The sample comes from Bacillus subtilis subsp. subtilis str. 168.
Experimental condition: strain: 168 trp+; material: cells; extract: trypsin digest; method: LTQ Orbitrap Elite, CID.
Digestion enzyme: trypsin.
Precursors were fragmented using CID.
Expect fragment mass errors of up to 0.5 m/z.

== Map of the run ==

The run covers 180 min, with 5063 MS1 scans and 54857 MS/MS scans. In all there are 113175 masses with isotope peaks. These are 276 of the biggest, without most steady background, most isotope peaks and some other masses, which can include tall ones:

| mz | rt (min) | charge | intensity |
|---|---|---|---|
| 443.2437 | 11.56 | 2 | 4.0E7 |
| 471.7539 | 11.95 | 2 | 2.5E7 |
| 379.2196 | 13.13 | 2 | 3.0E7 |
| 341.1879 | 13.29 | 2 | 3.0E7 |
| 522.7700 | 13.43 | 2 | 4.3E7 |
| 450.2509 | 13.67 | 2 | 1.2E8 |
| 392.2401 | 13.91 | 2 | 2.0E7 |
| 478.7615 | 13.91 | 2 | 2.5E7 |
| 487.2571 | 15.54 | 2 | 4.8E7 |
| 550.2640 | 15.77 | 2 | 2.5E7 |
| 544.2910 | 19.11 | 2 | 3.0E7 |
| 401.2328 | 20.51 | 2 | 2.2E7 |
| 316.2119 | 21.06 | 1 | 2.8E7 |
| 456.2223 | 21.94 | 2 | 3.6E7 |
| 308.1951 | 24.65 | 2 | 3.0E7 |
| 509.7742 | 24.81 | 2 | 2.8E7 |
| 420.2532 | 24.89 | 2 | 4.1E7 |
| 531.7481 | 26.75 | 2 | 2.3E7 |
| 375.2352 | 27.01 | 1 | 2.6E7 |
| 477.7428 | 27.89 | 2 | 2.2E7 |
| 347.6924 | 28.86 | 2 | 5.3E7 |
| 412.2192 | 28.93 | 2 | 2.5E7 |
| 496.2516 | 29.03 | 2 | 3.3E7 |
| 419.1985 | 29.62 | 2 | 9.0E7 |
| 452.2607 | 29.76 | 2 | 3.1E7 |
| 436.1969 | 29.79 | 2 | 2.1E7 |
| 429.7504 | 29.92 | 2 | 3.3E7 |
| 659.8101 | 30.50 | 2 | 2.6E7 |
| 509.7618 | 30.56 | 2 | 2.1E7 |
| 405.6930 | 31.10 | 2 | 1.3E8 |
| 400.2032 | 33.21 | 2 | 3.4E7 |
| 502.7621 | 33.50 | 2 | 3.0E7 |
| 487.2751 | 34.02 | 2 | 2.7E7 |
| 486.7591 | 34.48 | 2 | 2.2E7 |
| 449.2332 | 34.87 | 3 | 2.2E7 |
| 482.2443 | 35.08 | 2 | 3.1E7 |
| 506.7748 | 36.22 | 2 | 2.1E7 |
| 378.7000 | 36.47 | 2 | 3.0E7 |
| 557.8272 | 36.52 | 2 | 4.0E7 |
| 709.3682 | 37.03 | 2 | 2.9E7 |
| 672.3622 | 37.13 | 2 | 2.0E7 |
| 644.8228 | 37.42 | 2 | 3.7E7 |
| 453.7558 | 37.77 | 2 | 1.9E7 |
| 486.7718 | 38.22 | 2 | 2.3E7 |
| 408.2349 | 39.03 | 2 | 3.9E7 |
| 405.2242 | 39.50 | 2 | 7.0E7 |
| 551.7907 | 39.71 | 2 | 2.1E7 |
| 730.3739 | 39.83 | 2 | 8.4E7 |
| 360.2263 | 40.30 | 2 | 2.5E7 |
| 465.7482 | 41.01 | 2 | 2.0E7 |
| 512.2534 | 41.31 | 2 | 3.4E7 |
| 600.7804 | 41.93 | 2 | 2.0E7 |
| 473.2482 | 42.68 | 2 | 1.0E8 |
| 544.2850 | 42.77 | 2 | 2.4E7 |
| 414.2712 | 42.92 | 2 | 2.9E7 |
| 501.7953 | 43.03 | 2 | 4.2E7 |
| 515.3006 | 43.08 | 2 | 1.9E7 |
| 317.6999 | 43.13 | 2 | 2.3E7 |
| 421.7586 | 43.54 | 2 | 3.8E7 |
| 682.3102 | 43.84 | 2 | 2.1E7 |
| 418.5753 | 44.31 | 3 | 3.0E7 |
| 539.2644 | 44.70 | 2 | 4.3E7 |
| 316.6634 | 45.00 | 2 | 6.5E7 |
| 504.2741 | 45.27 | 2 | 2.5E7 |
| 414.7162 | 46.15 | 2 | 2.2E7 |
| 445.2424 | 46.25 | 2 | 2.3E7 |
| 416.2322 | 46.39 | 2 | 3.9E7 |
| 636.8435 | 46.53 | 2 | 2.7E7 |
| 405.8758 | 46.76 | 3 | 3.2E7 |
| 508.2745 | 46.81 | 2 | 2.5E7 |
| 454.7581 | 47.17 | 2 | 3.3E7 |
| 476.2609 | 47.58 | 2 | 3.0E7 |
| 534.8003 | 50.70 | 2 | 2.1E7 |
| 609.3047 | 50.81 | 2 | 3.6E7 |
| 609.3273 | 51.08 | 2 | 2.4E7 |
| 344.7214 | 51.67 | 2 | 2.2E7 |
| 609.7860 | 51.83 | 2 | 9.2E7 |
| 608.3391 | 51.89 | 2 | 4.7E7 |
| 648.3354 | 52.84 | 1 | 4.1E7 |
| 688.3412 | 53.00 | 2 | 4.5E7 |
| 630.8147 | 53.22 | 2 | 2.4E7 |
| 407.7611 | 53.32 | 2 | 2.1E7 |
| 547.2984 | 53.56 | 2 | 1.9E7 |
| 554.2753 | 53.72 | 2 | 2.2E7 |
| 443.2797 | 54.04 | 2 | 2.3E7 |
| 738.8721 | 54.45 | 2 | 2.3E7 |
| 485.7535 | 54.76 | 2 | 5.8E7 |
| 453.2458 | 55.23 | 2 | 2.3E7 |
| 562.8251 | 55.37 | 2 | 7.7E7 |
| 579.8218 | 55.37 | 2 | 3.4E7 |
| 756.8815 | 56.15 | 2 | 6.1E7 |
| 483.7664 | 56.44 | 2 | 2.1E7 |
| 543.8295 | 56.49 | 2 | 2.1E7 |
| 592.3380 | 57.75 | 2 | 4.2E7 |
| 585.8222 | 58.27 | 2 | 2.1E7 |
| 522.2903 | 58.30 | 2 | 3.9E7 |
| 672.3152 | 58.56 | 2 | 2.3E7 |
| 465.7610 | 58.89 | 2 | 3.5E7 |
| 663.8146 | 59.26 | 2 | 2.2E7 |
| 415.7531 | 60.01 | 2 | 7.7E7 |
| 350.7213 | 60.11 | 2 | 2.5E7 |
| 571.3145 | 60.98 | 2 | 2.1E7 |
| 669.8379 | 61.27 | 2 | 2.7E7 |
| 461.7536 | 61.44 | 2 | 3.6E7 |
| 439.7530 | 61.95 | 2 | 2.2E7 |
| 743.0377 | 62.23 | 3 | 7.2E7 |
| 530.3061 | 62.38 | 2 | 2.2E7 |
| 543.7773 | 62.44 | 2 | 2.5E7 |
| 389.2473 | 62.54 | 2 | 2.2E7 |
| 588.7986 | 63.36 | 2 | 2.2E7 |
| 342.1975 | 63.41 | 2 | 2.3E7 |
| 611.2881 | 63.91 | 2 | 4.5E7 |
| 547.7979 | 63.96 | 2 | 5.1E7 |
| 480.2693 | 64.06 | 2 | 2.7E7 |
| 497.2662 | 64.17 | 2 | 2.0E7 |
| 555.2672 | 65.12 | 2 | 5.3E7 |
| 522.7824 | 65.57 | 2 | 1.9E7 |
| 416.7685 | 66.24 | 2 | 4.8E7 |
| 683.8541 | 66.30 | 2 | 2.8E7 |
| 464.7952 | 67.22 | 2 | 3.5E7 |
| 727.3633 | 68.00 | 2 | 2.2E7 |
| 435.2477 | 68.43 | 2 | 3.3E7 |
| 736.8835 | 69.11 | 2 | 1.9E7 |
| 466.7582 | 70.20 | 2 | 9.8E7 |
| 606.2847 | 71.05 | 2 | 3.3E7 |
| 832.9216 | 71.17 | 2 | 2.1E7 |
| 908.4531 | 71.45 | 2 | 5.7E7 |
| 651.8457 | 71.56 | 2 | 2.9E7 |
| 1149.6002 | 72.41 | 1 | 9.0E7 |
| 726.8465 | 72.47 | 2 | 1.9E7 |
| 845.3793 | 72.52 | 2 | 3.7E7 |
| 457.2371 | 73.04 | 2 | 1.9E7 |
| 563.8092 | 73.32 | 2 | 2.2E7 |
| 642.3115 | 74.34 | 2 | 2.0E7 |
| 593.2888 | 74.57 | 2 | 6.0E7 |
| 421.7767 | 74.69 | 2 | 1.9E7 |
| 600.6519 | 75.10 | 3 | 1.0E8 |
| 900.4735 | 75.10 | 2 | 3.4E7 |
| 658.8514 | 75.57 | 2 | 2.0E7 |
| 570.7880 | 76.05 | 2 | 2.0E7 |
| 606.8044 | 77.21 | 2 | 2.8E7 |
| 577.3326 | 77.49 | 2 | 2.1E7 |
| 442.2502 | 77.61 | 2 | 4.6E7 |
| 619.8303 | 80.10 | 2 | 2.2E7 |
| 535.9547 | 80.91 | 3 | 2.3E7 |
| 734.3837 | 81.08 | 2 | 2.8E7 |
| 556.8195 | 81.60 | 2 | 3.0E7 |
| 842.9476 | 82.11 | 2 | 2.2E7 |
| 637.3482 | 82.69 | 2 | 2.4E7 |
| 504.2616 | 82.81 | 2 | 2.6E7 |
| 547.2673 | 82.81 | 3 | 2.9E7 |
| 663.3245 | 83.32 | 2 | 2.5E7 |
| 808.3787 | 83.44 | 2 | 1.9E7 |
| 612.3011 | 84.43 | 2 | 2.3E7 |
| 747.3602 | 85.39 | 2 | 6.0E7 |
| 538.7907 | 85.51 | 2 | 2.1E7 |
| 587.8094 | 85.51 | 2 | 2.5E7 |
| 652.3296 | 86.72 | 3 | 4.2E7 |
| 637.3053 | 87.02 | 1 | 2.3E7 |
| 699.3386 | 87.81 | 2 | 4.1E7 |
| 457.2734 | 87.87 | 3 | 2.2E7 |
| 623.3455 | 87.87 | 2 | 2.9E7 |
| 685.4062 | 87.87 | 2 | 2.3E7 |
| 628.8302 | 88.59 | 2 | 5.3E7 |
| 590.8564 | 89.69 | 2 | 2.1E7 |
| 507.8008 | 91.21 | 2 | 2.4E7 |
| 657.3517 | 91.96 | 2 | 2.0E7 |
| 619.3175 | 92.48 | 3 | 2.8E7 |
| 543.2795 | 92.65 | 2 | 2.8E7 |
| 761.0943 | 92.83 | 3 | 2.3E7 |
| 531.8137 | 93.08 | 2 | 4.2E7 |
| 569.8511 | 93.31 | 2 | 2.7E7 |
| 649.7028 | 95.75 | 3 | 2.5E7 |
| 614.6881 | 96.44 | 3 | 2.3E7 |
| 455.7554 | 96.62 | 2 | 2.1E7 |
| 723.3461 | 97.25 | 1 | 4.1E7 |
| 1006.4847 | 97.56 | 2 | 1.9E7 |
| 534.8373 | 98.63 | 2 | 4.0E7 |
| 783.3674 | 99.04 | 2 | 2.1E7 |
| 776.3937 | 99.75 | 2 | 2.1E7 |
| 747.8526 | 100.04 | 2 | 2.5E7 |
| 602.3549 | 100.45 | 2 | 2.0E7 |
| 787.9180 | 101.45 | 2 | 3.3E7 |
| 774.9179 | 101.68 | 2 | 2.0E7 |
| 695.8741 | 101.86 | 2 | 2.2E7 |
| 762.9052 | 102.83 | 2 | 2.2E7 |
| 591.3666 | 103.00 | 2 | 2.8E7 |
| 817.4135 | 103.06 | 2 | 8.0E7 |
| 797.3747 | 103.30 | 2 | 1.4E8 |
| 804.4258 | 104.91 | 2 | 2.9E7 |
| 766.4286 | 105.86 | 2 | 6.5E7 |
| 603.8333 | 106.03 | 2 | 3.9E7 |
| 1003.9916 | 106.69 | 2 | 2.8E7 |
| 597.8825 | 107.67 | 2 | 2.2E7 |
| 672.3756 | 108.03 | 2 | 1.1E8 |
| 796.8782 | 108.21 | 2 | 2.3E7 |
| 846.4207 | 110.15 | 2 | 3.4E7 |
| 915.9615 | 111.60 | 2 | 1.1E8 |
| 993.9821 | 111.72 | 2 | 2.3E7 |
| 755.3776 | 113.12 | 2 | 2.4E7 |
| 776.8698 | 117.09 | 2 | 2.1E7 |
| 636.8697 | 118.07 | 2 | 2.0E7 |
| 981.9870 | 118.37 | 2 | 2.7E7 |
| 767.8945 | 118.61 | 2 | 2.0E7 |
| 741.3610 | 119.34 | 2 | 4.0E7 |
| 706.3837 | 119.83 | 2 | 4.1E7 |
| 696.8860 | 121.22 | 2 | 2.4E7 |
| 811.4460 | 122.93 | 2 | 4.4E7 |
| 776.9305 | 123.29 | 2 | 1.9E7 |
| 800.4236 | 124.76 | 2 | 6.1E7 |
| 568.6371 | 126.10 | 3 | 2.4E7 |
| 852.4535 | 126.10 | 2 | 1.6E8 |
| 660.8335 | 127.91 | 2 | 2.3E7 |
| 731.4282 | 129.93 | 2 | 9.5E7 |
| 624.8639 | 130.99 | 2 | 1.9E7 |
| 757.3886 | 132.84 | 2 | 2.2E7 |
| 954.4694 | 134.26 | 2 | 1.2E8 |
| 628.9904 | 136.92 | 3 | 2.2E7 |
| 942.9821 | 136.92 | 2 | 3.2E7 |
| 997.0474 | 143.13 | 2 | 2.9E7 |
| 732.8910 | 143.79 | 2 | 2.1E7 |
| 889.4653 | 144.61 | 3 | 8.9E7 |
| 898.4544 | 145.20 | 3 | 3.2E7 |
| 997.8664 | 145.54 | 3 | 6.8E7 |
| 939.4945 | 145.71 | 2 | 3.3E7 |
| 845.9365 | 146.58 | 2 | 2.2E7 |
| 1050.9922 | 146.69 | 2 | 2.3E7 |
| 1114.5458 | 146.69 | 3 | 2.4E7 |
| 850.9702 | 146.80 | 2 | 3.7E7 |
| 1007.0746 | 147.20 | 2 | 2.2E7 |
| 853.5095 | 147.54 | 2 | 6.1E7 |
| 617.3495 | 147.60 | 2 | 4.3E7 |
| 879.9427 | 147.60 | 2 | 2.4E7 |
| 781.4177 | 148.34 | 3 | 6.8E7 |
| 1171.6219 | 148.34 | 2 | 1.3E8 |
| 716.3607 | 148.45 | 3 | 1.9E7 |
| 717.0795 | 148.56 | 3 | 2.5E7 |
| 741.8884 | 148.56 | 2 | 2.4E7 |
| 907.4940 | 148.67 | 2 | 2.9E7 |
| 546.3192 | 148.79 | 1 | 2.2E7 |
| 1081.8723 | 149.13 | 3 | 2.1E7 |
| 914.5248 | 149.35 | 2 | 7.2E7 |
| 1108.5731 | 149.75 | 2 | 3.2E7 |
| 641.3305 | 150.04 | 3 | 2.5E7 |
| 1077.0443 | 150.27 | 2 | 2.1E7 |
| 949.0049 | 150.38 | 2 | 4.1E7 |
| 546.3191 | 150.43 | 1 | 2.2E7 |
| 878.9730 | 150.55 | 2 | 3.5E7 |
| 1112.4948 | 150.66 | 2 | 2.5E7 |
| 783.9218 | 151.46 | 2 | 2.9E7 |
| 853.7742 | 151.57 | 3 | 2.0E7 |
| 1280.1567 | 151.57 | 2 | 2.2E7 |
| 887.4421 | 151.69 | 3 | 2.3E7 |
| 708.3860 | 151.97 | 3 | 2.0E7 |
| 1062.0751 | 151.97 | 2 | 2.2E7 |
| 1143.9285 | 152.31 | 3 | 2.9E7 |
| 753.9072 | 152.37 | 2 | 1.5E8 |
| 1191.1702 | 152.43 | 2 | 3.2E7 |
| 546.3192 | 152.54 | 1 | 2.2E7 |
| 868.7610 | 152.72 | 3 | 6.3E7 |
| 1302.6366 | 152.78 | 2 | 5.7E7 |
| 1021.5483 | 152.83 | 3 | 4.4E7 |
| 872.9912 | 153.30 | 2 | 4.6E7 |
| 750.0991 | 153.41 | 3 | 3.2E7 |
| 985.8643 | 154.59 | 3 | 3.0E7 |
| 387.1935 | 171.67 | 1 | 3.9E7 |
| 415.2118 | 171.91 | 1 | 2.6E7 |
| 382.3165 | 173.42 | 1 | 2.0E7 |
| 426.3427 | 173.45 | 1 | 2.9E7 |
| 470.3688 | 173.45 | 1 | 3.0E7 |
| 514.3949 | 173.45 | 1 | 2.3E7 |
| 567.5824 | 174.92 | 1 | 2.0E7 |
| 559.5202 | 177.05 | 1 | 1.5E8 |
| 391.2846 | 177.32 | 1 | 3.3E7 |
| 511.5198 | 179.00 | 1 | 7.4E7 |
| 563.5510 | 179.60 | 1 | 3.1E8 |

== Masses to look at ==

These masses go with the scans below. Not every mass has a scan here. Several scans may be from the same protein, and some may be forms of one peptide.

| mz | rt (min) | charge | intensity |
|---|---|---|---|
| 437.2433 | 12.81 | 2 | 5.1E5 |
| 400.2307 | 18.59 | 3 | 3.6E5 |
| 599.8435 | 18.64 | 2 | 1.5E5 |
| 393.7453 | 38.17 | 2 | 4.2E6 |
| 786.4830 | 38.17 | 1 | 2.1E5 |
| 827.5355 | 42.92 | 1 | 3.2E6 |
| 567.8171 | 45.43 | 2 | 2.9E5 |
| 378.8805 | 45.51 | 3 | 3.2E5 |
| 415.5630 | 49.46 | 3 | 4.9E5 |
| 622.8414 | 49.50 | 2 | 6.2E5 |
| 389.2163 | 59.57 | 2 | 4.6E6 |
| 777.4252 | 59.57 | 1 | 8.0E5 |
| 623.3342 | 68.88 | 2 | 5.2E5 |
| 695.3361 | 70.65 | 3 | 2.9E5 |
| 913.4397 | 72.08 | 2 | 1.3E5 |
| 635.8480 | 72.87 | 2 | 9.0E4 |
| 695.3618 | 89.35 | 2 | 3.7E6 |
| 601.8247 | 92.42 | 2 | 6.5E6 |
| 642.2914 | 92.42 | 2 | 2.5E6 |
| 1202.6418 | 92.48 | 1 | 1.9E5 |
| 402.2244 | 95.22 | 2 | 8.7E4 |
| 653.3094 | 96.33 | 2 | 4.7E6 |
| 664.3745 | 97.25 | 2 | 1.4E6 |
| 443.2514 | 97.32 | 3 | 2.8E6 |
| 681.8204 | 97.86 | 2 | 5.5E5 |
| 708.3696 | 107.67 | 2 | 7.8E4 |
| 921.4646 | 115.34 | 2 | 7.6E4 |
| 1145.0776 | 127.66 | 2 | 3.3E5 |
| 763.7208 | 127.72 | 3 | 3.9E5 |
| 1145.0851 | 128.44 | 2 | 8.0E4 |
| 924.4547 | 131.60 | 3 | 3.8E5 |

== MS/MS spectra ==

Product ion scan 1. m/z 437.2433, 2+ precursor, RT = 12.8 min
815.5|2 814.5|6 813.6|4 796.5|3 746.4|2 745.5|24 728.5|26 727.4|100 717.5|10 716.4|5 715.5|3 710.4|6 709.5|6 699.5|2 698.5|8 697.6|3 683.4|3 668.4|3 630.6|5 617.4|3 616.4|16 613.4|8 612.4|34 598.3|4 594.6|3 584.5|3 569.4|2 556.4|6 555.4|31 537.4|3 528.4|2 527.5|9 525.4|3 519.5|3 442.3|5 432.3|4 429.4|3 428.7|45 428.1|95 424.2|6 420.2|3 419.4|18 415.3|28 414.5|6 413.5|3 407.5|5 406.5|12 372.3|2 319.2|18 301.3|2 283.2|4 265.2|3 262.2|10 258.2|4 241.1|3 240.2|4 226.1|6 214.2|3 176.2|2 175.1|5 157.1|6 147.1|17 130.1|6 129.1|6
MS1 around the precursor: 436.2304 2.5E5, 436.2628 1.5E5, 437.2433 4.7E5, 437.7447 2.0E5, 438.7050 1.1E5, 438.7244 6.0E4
Interpreted peaks: 147.1: y1; 240.2: b2-H2O; 258.2: b2; 262.2: y2; 301.3: y3-H2O; 319.2: y3; 415.3: y4-NH3; 424.2: b4-H2O; 428.1: prec-H2O^2+; 432.3: y4; 442.3: b4; 527.5: a5; 537.4: b5-H2O; 555.4: b5; 556.4: b5 iso1; 598.3: y6-H2O; 612.4: b6; 613.4: b6 iso1; 616.4: y6; 617.4: y6 iso1; 709.5: b7-H2O; 710.4: b7-NH3; 717.5: y7; 727.4: b7; 728.5: b7 iso1
Top hit: RTPSLGDK (prob. 0.99)
From: Ribose import ATP-binding protein RbsA (rbsA, P36947)

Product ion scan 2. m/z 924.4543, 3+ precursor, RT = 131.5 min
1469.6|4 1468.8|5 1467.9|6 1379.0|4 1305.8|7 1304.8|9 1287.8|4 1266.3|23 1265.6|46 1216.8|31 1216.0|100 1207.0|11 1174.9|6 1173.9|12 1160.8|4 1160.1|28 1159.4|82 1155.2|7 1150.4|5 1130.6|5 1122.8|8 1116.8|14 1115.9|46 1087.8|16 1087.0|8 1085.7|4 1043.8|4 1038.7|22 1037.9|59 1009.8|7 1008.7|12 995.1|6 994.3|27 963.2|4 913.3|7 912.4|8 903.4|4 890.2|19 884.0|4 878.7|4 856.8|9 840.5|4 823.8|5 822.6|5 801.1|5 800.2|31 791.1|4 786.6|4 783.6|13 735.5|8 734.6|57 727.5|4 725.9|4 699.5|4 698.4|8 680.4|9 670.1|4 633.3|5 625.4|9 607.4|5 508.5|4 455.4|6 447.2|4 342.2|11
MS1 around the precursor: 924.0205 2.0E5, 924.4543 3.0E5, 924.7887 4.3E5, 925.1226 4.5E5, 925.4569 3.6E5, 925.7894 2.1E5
Interpreted peaks: 342.2: b3; 447.2: y5; 455.4: b4; 633.3: y7; 680.4: b7-H2O; 698.4: b7; 699.5: b7 iso1; 734.6: y15^2+; 800.2: y16^2+; 856.8: y17^2+; 994.3: y19^2+; 1037.9: y20^2+; 1085.7: y11; 1087.0: y21^2+; 1115.9: y22^2+; 1159.4: y23^2+; 1173.9: b11; 1174.9: b11 iso1; 1207.0: y24-H2O^2+ or y24-NH3^2+; 1216.0: y24^2+; 1265.6: y25^2+; 1287.8: b12-NH3; 1304.8: b12; 1305.8: b12 iso1; 1467.9: y15; 1468.8: y15 iso1
Top hit: NQVLSGVSFQLMPGEVHALMGEN(deam)GAGK (prob. 0.90)
From: Ribose import ATP-binding protein RbsA (rbsA, P36947)

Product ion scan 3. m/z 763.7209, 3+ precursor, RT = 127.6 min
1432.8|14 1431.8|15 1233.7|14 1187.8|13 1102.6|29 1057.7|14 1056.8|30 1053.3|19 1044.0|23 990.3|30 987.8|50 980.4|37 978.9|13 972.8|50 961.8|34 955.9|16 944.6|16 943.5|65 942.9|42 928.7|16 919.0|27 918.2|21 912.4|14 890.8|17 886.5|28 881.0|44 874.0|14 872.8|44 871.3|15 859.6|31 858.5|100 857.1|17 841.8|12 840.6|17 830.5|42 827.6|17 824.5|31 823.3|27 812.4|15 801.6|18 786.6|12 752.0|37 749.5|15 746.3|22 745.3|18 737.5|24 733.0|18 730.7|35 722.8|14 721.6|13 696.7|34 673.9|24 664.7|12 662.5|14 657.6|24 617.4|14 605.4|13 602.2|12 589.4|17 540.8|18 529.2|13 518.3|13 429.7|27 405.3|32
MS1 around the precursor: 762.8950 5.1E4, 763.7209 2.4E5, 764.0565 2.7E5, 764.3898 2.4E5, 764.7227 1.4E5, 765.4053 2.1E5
Interpreted peaks: 405.3: y3; 518.3: y4; 589.4: y5; 602.2: b6; 617.4: y11^2+; 673.9: y12^2+; 721.6: y13-H2O^2+; 730.7: y13^2+; 830.5: b8; 840.6: y8-H2O; 858.5: y8; 859.6: y8 iso1; 886.5: b17^2+; 942.9: b18^2+; 943.5: b9; 944.6: b9 iso1; 987.8: y18^2+; 1053.3: y19^2+; 1056.8: b10; 1057.7: b10 iso1; 1102.6: y10; 1187.8: b11; 1233.7: y11; 1431.8: b13; 1432.8: b13 iso1
Top hit: ALMTNAEVIIMDEPTAALTER (prob. 0.99)
From: Ribose import ATP-binding protein RbsA (rbsA, P36947)

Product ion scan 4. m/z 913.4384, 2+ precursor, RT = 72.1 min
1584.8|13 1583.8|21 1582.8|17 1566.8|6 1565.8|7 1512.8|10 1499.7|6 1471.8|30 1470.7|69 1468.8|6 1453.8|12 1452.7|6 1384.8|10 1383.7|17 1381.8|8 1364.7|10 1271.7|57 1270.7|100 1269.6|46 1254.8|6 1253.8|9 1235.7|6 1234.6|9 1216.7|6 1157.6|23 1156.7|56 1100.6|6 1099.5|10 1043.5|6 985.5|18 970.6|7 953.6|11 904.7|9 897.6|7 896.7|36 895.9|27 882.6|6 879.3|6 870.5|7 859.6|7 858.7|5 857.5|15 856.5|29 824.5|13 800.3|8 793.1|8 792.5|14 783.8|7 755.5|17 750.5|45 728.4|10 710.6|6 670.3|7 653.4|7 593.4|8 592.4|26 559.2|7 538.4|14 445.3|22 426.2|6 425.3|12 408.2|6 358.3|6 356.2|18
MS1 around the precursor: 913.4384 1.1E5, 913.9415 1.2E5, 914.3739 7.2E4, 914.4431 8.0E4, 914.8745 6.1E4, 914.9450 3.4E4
Interpreted peaks: 356.2: b3; 358.3: y3; 425.3: b4-H2O; 445.3: y4; 538.4: b5-H2O; 592.4: y5; 593.4: y5 iso1; 653.4: b6-NH3; 670.3: b6; 710.6: b7-NH3; 755.5: y6; 792.5: y14^2+; 824.5: b8-NH3; 856.5: y7; 857.5: y7 iso1; 904.7: prec-H2O^2+; 953.6: b9-NH3; 970.6: b9; 985.5: y8; 1043.5: a10; 1099.5: y9; 1100.6: y9 iso1; 1156.7: y10; 1157.6: y10 iso1; 1216.7: b11-H2O; 1234.6: b11; 1235.7: b11 iso1; 1270.7: y11; 1271.7: y11 iso1; 1364.7: b12-NH3; 1381.8: b12; 1383.7: y12; 1384.8: y12 iso1; 1452.7: y13-H2O; 1468.8: b13; 1470.7: y13; 1471.8: y13 iso1; 1582.8: b14; 1583.8: y14; 1584.8: y14 iso1
Top hit: (cam)-GQISINGNETYFSNPK (prob. 0.35)
From: Ribose import ATP-binding protein RbsA (rbsA, P36947), if the peptide is right

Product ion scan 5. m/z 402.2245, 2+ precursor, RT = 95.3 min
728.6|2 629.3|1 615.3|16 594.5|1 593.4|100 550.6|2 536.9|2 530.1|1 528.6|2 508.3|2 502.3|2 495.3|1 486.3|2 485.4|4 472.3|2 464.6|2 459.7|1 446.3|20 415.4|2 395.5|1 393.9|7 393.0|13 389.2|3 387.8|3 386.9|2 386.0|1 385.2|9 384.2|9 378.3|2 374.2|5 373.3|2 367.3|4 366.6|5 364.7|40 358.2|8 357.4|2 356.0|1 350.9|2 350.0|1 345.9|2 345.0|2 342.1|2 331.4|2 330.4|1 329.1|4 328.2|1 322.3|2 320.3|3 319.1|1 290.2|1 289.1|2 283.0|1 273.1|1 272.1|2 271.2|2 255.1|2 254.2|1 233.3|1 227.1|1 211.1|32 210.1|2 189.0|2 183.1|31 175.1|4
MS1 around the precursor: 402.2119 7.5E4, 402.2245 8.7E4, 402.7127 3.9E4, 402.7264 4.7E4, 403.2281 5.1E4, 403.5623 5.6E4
Interpreted peaks: 175.1: y1; 183.1: a2; 211.1: b2; 272.1: y2-H2O; 358.2: b3; 389.2: y3; 393.0: prec-H2O^2+; 446.3: y4; 593.4: y5; 594.5: y5 iso1
Top hit: (+26)-ALFGVDR (prob. 0.80)
From: Ribose import ATP-binding protein RbsA (rbsA, P36947), if the peptide is right

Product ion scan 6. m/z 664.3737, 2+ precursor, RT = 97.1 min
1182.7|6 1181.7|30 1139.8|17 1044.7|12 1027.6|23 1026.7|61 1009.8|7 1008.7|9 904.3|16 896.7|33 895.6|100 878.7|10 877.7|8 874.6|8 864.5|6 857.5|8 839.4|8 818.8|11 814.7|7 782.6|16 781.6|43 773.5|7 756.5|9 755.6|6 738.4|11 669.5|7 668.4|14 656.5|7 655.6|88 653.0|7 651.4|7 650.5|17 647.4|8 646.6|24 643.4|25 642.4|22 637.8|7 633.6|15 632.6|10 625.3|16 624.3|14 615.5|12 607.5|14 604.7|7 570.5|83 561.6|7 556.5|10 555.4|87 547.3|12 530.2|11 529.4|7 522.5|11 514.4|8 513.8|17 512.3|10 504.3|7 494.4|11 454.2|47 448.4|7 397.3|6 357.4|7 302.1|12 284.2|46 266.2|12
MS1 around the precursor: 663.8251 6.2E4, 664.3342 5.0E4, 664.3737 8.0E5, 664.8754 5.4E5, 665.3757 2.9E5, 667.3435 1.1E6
Interpreted peaks: 266.2: y2-H2O; 284.2: y2; 397.3: y3; 448.4: y8^2+; 454.2: y4; 513.8: y9^2+; 529.4: b5-H2O; 530.2: b5-NH3; 547.3: b5; 555.4: y5; 556.5: y5 iso1; 570.5: y10^2+; 642.4: b6-H2O; 643.4: b6-NH3; 655.6: prec-H2O^2+; 668.4: y6; 669.5: y6 iso1; 755.6: b7-H2O; 756.5: b7-NH3; 773.5: b7; 781.6: y7; 782.6: y7 iso1; 857.5: b8-NH3; 874.6: b8; 895.6: y8; 896.7: y8 iso1; 1008.7: y9-H2O; 1026.7: y9; 1044.7: b10; 1139.8: y10; 1181.7: b11; 1182.7: b11 iso1
Top hit: STLMNILTGLHK (prob. 0.99)
From: Ribose import ATP-binding protein RbsA (rbsA, P36947)

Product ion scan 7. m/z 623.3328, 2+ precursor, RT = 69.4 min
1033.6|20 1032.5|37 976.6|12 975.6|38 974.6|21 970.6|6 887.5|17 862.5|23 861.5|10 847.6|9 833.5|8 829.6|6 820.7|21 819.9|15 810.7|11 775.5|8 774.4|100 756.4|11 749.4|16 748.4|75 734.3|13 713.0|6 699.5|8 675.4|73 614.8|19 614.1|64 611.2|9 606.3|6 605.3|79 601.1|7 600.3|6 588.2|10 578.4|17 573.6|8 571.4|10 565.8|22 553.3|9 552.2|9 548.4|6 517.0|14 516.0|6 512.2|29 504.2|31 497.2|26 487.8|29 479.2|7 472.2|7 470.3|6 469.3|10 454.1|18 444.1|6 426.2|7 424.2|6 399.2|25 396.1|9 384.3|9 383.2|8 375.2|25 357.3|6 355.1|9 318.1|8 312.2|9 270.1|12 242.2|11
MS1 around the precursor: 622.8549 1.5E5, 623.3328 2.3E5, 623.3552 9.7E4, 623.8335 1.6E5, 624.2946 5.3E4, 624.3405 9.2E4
Interpreted peaks: 312.2: y2; 399.2: y3; 472.2: b5; 487.8: y8^2+; 512.2: y4; 553.3: b6-H2O; 565.8: y10^2+; 571.4: b6; 614.1: prec-H2O^2+; 675.4: y5; 734.3: b7; 774.4: y6; 775.5: y6 iso1; 829.6: b8-H2O; 887.5: y7; 974.6: y8
Top hit: N(deam)GVSIVYISHR (prob. 0.99)
From: Ribose import ATP-binding protein RbsA (rbsA, P36947)

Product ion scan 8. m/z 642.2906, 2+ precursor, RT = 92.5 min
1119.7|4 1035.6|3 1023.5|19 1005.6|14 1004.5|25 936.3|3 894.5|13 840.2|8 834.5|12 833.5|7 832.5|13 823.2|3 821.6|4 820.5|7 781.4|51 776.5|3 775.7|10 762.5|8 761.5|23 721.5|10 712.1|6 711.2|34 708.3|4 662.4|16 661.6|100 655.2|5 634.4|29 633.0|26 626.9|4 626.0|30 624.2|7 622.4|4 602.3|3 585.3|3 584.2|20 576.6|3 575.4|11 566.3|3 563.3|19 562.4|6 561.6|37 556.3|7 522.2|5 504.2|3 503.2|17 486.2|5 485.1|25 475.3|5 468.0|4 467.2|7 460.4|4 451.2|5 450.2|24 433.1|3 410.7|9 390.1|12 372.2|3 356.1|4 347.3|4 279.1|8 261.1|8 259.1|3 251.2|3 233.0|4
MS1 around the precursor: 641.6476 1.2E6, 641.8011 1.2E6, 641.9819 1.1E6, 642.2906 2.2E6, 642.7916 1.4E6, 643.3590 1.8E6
Interpreted peaks: 233.0: a2; 261.1: b2; 372.2: b3-H2O; 390.1: b3; 433.1: y3-NH3; 450.2: y3; 451.2: y3 iso1; 475.3: a4; 485.1: b4-H2O; 503.2: b4; 504.2: b4 iso1; 563.3: y4; 634.4: y5; 721.5: b6; 781.4: y6; 834.5: b7; 894.5: y7; 1023.5: y8
Top hit: MEEIFAIC(cam)DR (prob. 0.99)
From: Ribose import ATP-binding protein RbsA (rbsA, P36947)

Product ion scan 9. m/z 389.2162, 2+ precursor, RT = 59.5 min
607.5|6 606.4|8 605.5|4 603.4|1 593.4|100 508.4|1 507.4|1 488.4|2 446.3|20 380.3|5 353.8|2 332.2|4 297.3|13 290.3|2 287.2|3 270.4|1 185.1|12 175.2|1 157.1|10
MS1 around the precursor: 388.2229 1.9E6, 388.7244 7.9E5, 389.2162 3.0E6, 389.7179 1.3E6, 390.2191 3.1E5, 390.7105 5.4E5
Interpreted peaks: 157.1: y1-H2O or a2; 175.2: y1; 185.1: b2; 290.3: y2; 297.3: y5^2+; 332.2: b3; 380.3: prec-H2O^2+; 446.3: y4; 488.4: b5; 593.4: y5; 603.4: b6
Top hit: ALFGVDR (prob. 0.90)
From: Ribose import ATP-binding protein RbsA (rbsA, P36947)

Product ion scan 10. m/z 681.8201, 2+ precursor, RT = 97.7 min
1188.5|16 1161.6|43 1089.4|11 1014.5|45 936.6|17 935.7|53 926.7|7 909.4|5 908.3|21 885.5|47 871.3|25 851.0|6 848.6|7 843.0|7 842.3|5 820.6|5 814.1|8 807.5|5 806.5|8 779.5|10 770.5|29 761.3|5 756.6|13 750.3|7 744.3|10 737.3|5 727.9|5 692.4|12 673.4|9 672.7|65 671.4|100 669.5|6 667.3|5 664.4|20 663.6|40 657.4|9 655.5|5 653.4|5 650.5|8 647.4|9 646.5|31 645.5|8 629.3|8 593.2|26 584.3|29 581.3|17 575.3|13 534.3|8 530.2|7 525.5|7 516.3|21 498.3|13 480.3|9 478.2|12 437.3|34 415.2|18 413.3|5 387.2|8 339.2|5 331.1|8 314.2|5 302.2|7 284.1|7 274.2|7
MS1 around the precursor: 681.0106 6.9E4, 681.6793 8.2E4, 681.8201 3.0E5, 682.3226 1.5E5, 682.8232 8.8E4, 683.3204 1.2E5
Interpreted peaks: 274.2: y2; 331.1: b3-H2O; 437.3: y3; 478.2: b4; 575.3: b5-H2O; 581.3: y9^2+; 584.3: y4; 593.2: b5; 653.4: y5-H2O; 671.4: y5; 672.7: prec-H2O^2+; 692.4: b6; 761.3: b7-H2O; 770.5: y6; 885.5: y7; 908.3: b8-H2O; 909.4: b8-H2O iso1; 1014.5: y8; 1089.4: b9; 1161.6: y9; 1188.5: b10
Top hit: (cam)-GSFEDVSFYVR (prob. 0.65)
From: Ribose import ATP-binding protein RbsA (rbsA, P36947), if the peptide is right

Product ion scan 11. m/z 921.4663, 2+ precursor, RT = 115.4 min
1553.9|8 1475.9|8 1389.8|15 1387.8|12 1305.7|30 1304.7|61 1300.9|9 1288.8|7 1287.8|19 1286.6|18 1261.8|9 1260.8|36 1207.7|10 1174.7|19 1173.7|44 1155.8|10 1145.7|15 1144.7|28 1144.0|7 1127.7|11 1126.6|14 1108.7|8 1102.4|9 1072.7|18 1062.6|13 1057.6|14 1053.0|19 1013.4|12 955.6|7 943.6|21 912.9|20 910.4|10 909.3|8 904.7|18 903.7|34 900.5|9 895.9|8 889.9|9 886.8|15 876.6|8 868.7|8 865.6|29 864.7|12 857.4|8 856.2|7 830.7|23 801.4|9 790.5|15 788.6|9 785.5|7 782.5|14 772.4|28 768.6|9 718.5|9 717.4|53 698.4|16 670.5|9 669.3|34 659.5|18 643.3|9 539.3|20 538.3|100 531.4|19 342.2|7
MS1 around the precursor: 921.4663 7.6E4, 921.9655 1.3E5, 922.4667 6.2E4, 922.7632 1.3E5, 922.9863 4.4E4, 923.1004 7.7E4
Compared with scan 2, the neutral mass is about 929.42 Da lighter. The peaks in common include scan 2's b3, b7, b11 and b12. Moved by the same mass: that scan's y15 to 538.3 (y5 here).
Interpreted peaks: 342.2: b3; 538.3: y5; 539.3: y5 iso1; 669.3: y6; 670.5: y6 iso1; 698.4: b7; 782.5: y7; 785.5: b8; 864.7: y16^2+; 910.4: y8; 1057.6: y9; 1126.6: y10-H2O; 1127.7: y10-H2O iso1; 1144.7: y10; 1145.7: y10 iso1; 1173.7: b11; 1174.7: b11 iso1; 1304.7: b12; 1305.7: b12 iso1; 1387.8: y13
Top hit: NQVLSGVSFQLMPGEVH (prob. 0.99)
From: Ribose import ATP-binding protein RbsA (rbsA, P36947)

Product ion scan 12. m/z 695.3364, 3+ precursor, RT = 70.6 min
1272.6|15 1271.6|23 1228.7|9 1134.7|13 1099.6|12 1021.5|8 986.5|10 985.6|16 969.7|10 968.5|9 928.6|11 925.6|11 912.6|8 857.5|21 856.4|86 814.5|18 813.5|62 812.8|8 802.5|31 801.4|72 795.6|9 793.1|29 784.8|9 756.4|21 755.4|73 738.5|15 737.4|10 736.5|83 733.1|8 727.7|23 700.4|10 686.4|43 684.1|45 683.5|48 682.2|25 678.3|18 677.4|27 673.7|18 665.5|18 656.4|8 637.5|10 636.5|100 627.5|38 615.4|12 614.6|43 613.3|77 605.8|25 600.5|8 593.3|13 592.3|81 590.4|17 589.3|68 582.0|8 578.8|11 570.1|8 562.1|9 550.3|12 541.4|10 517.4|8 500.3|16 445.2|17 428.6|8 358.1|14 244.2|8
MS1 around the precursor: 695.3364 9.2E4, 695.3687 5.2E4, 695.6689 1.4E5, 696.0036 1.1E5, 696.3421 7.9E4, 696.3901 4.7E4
Interpreted peaks: 244.2: y2; 358.1: y3; 445.2: y4; 500.3: b5; 541.4: b11-H2O^2+ or y9-H2O^2+; 550.3: y9^2+ or b11^2+; 578.8: y10^2+; 592.3: y5; 593.3: y5 iso1; 605.8: b12-H2O^2+; 613.3: b6; 627.5: y11-H2O^2+ or y17-H2O^3+; 636.5: y11^2+; 656.4: b13-H2O^2+; 665.5: b13^2+; 700.4: b7; 736.5: y13^2+; 755.4: y6; 756.4: y6 iso1; 793.1: y14^2+; 813.5: b8; 814.5: b8 iso1; 856.4: y7; 857.5: y7 iso1; 912.6: b17-NH3^2+; 928.6: b9; 968.5: b10-NH3 or y8-NH3; 969.7: b18^2+; 985.6: b10 or y8; 1099.6: b11 or y9; 1228.7: b12; 1271.6: y11; 1272.6: y11 iso1
Top hit: ADKGQISIN(deam)GNETYFSNPK (prob. 0.95)
From: Ribose import ATP-binding protein RbsA (rbsA, P36947)

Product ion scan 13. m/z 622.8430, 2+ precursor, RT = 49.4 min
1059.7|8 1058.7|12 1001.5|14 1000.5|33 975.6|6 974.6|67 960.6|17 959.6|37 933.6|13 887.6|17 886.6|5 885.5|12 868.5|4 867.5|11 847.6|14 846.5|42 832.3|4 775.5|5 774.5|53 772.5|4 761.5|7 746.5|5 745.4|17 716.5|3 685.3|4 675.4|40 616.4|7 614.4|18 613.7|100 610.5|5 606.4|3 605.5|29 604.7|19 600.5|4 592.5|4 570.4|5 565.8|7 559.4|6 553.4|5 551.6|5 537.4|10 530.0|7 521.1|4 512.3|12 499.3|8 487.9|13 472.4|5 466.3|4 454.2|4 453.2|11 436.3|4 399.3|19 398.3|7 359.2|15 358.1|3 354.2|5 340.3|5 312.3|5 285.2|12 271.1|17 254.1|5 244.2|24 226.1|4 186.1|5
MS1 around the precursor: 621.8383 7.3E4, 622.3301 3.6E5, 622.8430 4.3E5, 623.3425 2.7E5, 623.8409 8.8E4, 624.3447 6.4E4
Against scan 7, the neutral mass is about 0.98 Da lighter. Shared peaks include that scan's y3, y4, y5, y6, y7, y8, y8^2+ and y10^2+.
Interpreted peaks: 254.1: b3-NH3; 271.1: b3; 312.3: y2; 340.3: b4-H2O; 399.3: y3; 453.2: b5-H2O; 487.9: y8^2+; 512.3: y4; 537.4: y9^2+; 553.4: b6-NH3; 565.8: y10^2+; 570.4: b6; 613.7: prec-H2O^2+; 675.4: y5; 716.5: b7-NH3; 774.5: y6; 775.5: y6 iso1; 846.5: b8; 847.6: b8 iso1; 887.6: y7; 933.6: b9; 974.6: y8; 975.6: y8 iso1
Top hit: NGVSIVYISHR (prob. 0.99)
From: Ribose import ATP-binding protein RbsA (rbsA, P36947)

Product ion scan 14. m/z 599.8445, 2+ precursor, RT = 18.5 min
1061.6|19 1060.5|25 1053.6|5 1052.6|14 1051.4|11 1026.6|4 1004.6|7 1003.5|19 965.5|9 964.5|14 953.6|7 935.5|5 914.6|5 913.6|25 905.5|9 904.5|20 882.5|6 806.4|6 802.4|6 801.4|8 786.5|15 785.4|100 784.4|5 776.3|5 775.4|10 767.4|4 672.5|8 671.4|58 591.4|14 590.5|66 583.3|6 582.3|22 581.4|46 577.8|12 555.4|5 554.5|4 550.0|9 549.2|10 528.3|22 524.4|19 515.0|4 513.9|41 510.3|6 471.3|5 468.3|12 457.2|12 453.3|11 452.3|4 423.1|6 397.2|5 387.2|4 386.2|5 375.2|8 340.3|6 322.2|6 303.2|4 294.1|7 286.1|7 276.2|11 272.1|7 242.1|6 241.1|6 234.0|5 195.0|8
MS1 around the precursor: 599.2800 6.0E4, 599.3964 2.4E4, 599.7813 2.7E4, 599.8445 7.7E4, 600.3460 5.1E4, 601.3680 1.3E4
Interpreted peaks: 286.1: b3; 397.2: b4-NH3; 457.2: y8^2+; 510.3: b5-H2O; 513.9: y9^2+; 528.3: b5; 590.5: prec-H2O^2+; 671.4: y6; 672.5: y6 iso1; 767.4: y7-H2O; 785.4: y7; 786.5: y7 iso1; 882.5: b8; 913.6: y8; 914.6: y8 iso1; 935.5: b9-H2O; 953.6: b9; 1026.6: y9; 1052.6: b10; 1053.6: b10 iso1
Top hit: TAIKNPQEAVK (prob. 0.99)
From: Ribose import ATP-binding protein RbsA (rbsA, P36947)

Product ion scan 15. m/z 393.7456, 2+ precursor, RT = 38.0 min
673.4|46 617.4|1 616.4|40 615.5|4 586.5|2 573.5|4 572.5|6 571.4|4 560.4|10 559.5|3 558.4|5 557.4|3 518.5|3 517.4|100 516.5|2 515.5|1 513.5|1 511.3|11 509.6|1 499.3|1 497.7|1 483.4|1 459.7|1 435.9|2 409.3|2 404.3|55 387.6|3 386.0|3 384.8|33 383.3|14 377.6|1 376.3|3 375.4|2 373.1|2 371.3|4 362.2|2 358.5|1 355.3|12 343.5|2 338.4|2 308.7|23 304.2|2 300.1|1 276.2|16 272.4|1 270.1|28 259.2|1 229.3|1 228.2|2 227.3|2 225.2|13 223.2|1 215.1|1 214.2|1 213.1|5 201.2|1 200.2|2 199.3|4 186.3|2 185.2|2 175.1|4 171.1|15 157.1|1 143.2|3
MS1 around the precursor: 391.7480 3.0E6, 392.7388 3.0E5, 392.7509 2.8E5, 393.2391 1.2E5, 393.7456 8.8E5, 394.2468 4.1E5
Interpreted peaks: 143.2: a2; 171.1: b2; 175.1: y1; 270.1: b3; 276.2: y2; 308.7: y5^2+; 355.3: a4; 383.3: b4; 384.8: prec-H2O^2+; 404.3: y3; 511.3: b5; 517.4: y4; 518.5: y4 iso1; 616.4: y5; 617.4: y5 iso1; 673.4: y6
Top hit: LGVLQTR (prob. 0.99)
From: Ribose import ATP-binding protein RbsA (rbsA, P36947)

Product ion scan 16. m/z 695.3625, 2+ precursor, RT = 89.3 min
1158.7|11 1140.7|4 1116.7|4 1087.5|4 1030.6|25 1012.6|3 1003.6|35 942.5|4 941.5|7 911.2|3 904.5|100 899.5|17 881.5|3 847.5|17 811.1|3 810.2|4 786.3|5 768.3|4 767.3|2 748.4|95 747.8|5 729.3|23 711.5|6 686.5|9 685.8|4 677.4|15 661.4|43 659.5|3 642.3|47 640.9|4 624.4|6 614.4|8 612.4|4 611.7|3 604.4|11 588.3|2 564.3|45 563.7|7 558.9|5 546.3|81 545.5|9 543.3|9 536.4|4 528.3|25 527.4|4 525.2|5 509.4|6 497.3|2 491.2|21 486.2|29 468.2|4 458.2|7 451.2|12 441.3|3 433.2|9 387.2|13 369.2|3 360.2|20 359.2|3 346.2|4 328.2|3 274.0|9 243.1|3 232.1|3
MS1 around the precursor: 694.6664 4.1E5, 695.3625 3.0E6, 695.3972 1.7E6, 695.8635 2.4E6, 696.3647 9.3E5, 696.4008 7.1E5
Interpreted peaks: 232.1: y2; 274.0: b3; 359.2: a4; 360.2: y4; 369.2: b4-H2O; 387.2: b4; 458.2: a5; 468.2: b5-H2O; 486.2: b5; 491.2: y5; 525.2: b6-H2O; 543.3: b6; 558.9: y12^2+; 604.4: y6; 614.4: a7 or y13-H2O^2+; 624.4: b7-H2O; 642.3: b7; 661.4: y7; 686.5: prec-H2O^2+; 711.5: b8-H2O; 729.3: b8; 748.4: y8; 768.3: b9-H2O; 786.3: b9; 847.5: y9; 881.5: b10-H2O; 899.5: b10; 904.5: y10; 1003.6: y11; 1012.6: b11-H2O; 1030.6: b11; 1087.5: b12; 1116.7: y12; 1140.7: b13-H2O; 1158.7: b13
Top hit: SGEIVGVSGLMGAGR (prob. 0.99)
From: Ribose import ATP-binding protein RbsA (rbsA, P36947)

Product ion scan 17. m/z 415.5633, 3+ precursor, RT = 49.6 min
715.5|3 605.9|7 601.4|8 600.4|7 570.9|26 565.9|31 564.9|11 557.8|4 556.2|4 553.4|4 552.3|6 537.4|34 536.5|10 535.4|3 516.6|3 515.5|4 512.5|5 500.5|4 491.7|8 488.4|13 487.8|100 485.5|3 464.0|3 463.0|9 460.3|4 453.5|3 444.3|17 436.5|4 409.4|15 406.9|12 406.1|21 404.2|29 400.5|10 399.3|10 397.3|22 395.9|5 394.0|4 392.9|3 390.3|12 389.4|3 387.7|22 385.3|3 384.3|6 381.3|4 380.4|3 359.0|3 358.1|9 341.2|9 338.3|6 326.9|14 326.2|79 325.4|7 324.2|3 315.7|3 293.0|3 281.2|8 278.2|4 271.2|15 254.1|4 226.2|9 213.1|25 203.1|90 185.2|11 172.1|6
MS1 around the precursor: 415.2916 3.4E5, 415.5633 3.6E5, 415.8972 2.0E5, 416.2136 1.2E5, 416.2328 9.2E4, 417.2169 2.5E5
The same neutral mass as scan 13, at another charge and at about the same time. Shared peaks include scan 13's b3, y3, y8^2+, y9^2+ and y10^2+.
Interpreted peaks: 172.1: b2; 254.1: b3-NH3; 271.2: b3; 338.3: y5^2+; 341.2: b4-NH3; 358.1: b4; 359.0: b4 iso1; 387.7: y6^2+; 399.3: y3; 444.3: y7^2+; 487.8: y8^2+; 537.4: y9^2+; 565.9: y10^2+
Top hit: NGVSIVYISHR (prob. 0.99)
From: Ribose import ATP-binding protein RbsA (rbsA, P36947)

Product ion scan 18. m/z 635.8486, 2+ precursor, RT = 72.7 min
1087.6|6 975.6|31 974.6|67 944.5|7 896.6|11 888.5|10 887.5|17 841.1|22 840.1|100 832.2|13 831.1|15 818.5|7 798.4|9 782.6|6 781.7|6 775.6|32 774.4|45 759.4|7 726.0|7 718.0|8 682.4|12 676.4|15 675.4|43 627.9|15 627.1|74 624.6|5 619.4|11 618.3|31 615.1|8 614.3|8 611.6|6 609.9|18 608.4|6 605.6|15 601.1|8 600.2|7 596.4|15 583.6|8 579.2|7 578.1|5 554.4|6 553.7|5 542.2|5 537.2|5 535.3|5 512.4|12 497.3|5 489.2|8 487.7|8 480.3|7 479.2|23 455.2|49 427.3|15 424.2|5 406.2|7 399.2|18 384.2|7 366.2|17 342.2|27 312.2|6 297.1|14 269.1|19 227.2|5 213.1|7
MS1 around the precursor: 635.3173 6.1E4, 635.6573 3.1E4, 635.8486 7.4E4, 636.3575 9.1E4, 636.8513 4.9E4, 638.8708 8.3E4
Compared with scan 13, the neutral mass is about 26.01 Da heavier. Shared peaks include that scan's y2, y3, y4, y5, y6, y7 and y8. Shifted by that mass: that scan's b3 to 297.1, b6 to 596.4.
Interpreted peaks: 269.1: a3; 297.1: b3; 312.2: y2; 366.2: b4-H2O; 384.2: b4; 399.2: y3; 497.3: b5; 512.4: y4; 596.4: b6; 627.1: prec-H2O^2+; 675.4: y5; 676.4: y5 iso1; 759.4: b7; 774.4: y6; 887.5: y7; 888.5: y7 iso1; 974.6: y8; 975.6: y8 iso1
Top hit: (+26)-NGVSIVYISHR (prob. 0.80)
From: Ribose import ATP-binding protein RbsA (rbsA, P36947), if the peptide is right

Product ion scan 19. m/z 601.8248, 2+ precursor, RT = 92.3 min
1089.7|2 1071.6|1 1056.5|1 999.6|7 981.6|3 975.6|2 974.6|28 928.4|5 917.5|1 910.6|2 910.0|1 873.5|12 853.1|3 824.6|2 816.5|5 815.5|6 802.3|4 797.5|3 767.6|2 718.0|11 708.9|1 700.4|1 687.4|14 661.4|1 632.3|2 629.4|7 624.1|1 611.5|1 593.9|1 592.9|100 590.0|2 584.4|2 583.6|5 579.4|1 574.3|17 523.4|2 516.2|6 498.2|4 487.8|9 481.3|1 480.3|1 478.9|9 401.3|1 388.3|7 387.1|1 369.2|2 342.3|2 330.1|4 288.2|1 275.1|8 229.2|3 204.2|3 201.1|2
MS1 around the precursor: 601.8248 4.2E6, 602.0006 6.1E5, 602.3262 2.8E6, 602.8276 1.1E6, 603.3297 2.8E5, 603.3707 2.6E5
Interpreted peaks: 204.2: y2; 229.2: b2; 275.1: y3; 330.1: b3; 388.3: y4; 478.9: y9-H2O^2+; 487.8: y9^2+; 498.2: b5-H2O; 516.2: b5; 574.3: y5; 592.9: prec-H2O^2+; 629.4: b6; 687.4: y6; 797.5: b7-H2O; 815.5: b7; 873.5: y8; 910.6: b8-H2O; 928.4: b8; 974.6: y9; 975.6: y9 iso1; 981.6: b9-H2O; 999.6: b9; 1056.5: b10; 1089.7: y10
Top hit: LDTGEIWIAGK (prob. 0.99)
From: Ribose import ATP-binding protein RbsA (rbsA, P36947)

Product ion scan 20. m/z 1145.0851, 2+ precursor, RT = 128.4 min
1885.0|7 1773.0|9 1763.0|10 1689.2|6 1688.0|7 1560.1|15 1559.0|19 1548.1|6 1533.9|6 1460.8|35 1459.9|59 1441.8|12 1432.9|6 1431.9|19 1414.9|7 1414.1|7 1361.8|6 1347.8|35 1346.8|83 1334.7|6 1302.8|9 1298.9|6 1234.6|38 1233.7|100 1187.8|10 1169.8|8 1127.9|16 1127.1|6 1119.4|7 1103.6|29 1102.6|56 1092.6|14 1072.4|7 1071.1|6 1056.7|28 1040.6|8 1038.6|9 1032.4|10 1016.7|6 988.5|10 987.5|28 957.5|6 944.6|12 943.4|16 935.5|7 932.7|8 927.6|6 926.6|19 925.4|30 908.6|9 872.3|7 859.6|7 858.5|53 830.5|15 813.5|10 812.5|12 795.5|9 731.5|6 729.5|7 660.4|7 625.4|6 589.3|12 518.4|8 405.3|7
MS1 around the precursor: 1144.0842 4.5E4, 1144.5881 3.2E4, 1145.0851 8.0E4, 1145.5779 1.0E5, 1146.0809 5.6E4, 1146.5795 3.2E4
Same neutral mass as scan 3, at another charge. Shared peaks include scan 3's b11, b13, y3, y4, y5, y8, y10 and y11.
Interpreted peaks: 405.3: y3; 518.4: y4; 589.3: y5; 660.4: y6; 731.5: b7; 812.5: b8-H2O; 830.5: b8; 858.5: y8; 859.6: y8 iso1; 925.4: b9-H2O; 943.4: b9; 944.6: b9 iso1; 987.5: y9; 988.5: y9 iso1; 1038.6: b10-H2O; 1056.7: b10; 1102.6: y10; 1103.6: y10 iso1; 1169.8: b11-H2O; 1187.8: b11; 1233.7: y11; 1234.6: y11 iso1; 1302.8: b12; 1346.8: y12; 1347.8: y12 iso1; 1431.9: b13; 1432.9: b13 iso1; 1441.8: y13-H2O; 1459.9: y13; 1460.8: y13 iso1; 1559.0: y14; 1560.1: y14 iso1; 1688.0: y15; 1689.2: y15 iso1; 1885.0: b18
Top hit: ALMTNAEVIIMDEPTAALTER (prob. 0.90)
From: Ribose import ATP-binding protein RbsA (rbsA, P36947)

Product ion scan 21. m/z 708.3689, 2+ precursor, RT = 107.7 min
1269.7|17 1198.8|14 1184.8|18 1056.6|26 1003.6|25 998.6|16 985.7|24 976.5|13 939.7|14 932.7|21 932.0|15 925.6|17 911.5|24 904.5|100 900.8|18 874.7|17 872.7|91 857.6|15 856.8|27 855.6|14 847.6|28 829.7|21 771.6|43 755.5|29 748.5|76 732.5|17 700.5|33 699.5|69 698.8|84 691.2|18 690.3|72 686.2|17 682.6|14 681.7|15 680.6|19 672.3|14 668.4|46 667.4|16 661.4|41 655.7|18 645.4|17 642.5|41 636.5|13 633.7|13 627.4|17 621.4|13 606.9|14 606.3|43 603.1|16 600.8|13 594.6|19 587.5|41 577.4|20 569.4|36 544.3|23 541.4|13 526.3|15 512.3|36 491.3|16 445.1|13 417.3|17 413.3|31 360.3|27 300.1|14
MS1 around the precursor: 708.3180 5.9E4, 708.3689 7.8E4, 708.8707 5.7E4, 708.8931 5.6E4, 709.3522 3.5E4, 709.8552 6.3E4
Compared with scan 16, this peptide measures about 26.01 Da heavier. Recurring here: that scan's y4, y5, y7, y8, y9, y10 and y11. Shifted by that mass: that scan's b3 to 300.1, b4 to 413.3, b5 to 512.3, b6 to 569.4, b7 to 668.4.
Interpreted peaks: 300.1: b3; 360.3: y4; 413.3: b4; 491.3: y5; 512.3: b5; 541.4: a6; 569.4: b6; 661.4: y7; 668.4: b7; 699.5: prec-H2O^2+; 748.5: y8; 755.5: b8; 847.6: y9; 904.5: y10; 925.6: b10; 1003.6: y11; 1056.6: b11; 1184.8: b13
Top hit: (+26)-SGEIVGVSGLMGAGR (prob. 0.90)
From: Ribose import ATP-binding protein RbsA (rbsA, P36947)

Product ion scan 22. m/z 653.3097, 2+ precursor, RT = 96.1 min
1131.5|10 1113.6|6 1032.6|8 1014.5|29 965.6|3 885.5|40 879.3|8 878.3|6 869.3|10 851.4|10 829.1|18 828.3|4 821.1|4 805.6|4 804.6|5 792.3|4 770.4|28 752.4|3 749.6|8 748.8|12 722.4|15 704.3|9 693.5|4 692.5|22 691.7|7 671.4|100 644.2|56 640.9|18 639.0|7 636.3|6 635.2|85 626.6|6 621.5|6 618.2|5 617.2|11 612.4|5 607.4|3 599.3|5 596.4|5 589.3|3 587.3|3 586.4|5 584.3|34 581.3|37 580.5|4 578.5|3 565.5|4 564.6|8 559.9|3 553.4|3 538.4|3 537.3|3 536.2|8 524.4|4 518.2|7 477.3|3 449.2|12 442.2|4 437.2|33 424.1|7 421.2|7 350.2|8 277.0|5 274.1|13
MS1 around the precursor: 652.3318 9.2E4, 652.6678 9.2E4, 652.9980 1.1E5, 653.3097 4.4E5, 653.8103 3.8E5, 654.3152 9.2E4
Interpreted peaks: 274.1: b3-H2O or y2; 421.2: b4; 437.2: y3; 518.2: b5-H2O; 536.2: b5; 537.3: b5 iso1; 581.3: y9^2+; 584.3: y4; 617.2: b6-H2O; 618.2: b6-H2O iso1; 635.2: b6; 636.3: b6 iso1; 644.2: prec-H2O^2+; 671.4: y5; 704.3: b7-H2O; 722.4: b7; 752.4: y6-H2O; 770.4: y6; 851.4: b8-H2O; 869.3: b8; 885.5: y7; 1014.5: y8; 1032.6: b9; 1113.6: b10-H2O; 1131.5: b10
Top hit: GSFEDVSFYVR (prob. 0.99)
From: Ribose import ATP-binding protein RbsA (rbsA, P36947)

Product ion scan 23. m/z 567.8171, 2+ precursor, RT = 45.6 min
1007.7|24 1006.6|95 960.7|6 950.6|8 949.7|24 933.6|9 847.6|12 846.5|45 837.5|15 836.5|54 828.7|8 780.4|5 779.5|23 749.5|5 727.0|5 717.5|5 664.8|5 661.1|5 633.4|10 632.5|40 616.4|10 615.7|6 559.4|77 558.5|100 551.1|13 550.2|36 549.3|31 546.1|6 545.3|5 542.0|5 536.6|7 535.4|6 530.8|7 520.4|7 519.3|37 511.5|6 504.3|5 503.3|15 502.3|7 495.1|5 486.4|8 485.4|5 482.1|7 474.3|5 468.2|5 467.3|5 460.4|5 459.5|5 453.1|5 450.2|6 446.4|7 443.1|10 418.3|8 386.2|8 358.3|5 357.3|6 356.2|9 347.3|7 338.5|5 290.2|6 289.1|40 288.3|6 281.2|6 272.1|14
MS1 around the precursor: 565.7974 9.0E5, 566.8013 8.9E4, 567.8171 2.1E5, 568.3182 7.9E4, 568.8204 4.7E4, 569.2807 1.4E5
Interpreted peaks: 281.2: b3-H2O; 289.1: y2; 356.2: b4; 418.3: y3; 485.4: b5-H2O; 486.4: b5-NH3; 502.3: y4-NH3; 503.3: b5; 504.3: b5 iso1; 519.3: y4; 520.4: y4 iso1; 558.5: prec-H2O^2+; 616.4: b6; 632.5: y5; 633.4: y5 iso1; 717.5: b7; 779.5: y6; 780.4: y6 iso1; 828.7: b8-H2O; 836.5: y7; 837.5: y7 iso1; 846.5: b8; 847.6: b8 iso1; 949.7: y8; 950.6: y8 iso1; 960.7: b9; 1006.6: y9; 1007.7: y9 iso1
Top hit: KGLGFITENR (prob. 0.99)
From: Ribose import ATP-binding protein RbsA (rbsA, P36947)

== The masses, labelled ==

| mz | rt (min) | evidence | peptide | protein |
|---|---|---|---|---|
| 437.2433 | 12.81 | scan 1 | RTPSLGDK | rbsA |
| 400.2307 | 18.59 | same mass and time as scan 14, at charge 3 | TAIKNPQEAVK | rbsA |
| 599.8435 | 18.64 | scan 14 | TAIKNPQEAVK | rbsA |
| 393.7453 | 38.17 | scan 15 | LGVLQTR | rbsA |
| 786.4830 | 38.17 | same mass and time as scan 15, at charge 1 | LGVLQTR | rbsA |
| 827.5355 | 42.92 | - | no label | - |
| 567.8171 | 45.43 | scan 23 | KGLGFITENR | rbsA |
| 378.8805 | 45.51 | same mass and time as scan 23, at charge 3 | KGLGFITENR | rbsA |
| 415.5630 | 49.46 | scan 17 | NGVSIVYISHR | rbsA |
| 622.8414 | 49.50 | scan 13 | NGVSIVYISHR | rbsA |
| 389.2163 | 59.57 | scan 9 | ALFGVDR | rbsA |
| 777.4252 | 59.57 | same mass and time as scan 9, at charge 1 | ALFGVDR | rbsA |
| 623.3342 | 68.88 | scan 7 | N(deam)GVSIVYISHR | rbsA |
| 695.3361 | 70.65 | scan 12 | ADKGQISIN(deam)GNETYFSNPK | rbsA |
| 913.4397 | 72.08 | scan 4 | (cam)-GQISINGNETYFSNPK (only a guess) | rbsA, if the peptide is right |
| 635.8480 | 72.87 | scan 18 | (+26)-NGVSIVYISHR (uncertain) | rbsA, if the peptide is right |
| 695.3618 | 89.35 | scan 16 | SGEIVGVSGLMGAGR | rbsA |
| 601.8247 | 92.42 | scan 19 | LDTGEIWIAGK | rbsA |
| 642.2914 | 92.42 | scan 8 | MEEIFAIC(cam)DR | rbsA |
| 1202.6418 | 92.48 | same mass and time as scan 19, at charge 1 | LDTGEIWIAGK | rbsA |
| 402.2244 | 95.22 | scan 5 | (+26)-ALFGVDR (uncertain) | rbsA, if the peptide is right |
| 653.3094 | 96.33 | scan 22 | GSFEDVSFYVR | rbsA |
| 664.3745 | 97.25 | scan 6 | STLMNILTGLHK | rbsA |
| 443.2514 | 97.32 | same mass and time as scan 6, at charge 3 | STLMNILTGLHK | rbsA |
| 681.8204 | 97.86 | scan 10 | (cam)-GSFEDVSFYVR (uncertain) | rbsA, if the peptide is right |
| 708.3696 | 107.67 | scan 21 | (+26)-SGEIVGVSGLMGAGR | rbsA |
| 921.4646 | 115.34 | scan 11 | NQVLSGVSFQLMPGEVH | rbsA |
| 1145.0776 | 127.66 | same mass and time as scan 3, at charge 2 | ALMTNAEVIIMDEPTAALTER | rbsA |
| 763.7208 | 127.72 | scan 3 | ALMTNAEVIIMDEPTAALTER | rbsA |
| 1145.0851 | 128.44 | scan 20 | ALMTNAEVIIMDEPTAALTER | rbsA |
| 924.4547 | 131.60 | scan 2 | NQVLSGVSFQLMPGEVHALMGEN(deam)GAGK | rbsA |

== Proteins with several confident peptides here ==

- Scans 1, 2, 3, 6, 7, 8, 9, 11, 12, 13, 14, 15, 16, 17, 19, 20, 21, 22 and 23: 15 peptides of Ribose import ATP-binding protein RbsA (rbsA, P36947). These scans cover residues 15-72, 108-114, 153-173, 188-208, 247-254, 265-290, 296-313 and 315-335 of its 493 residues. Scans 4, 5, 10 and 18 may belong here too.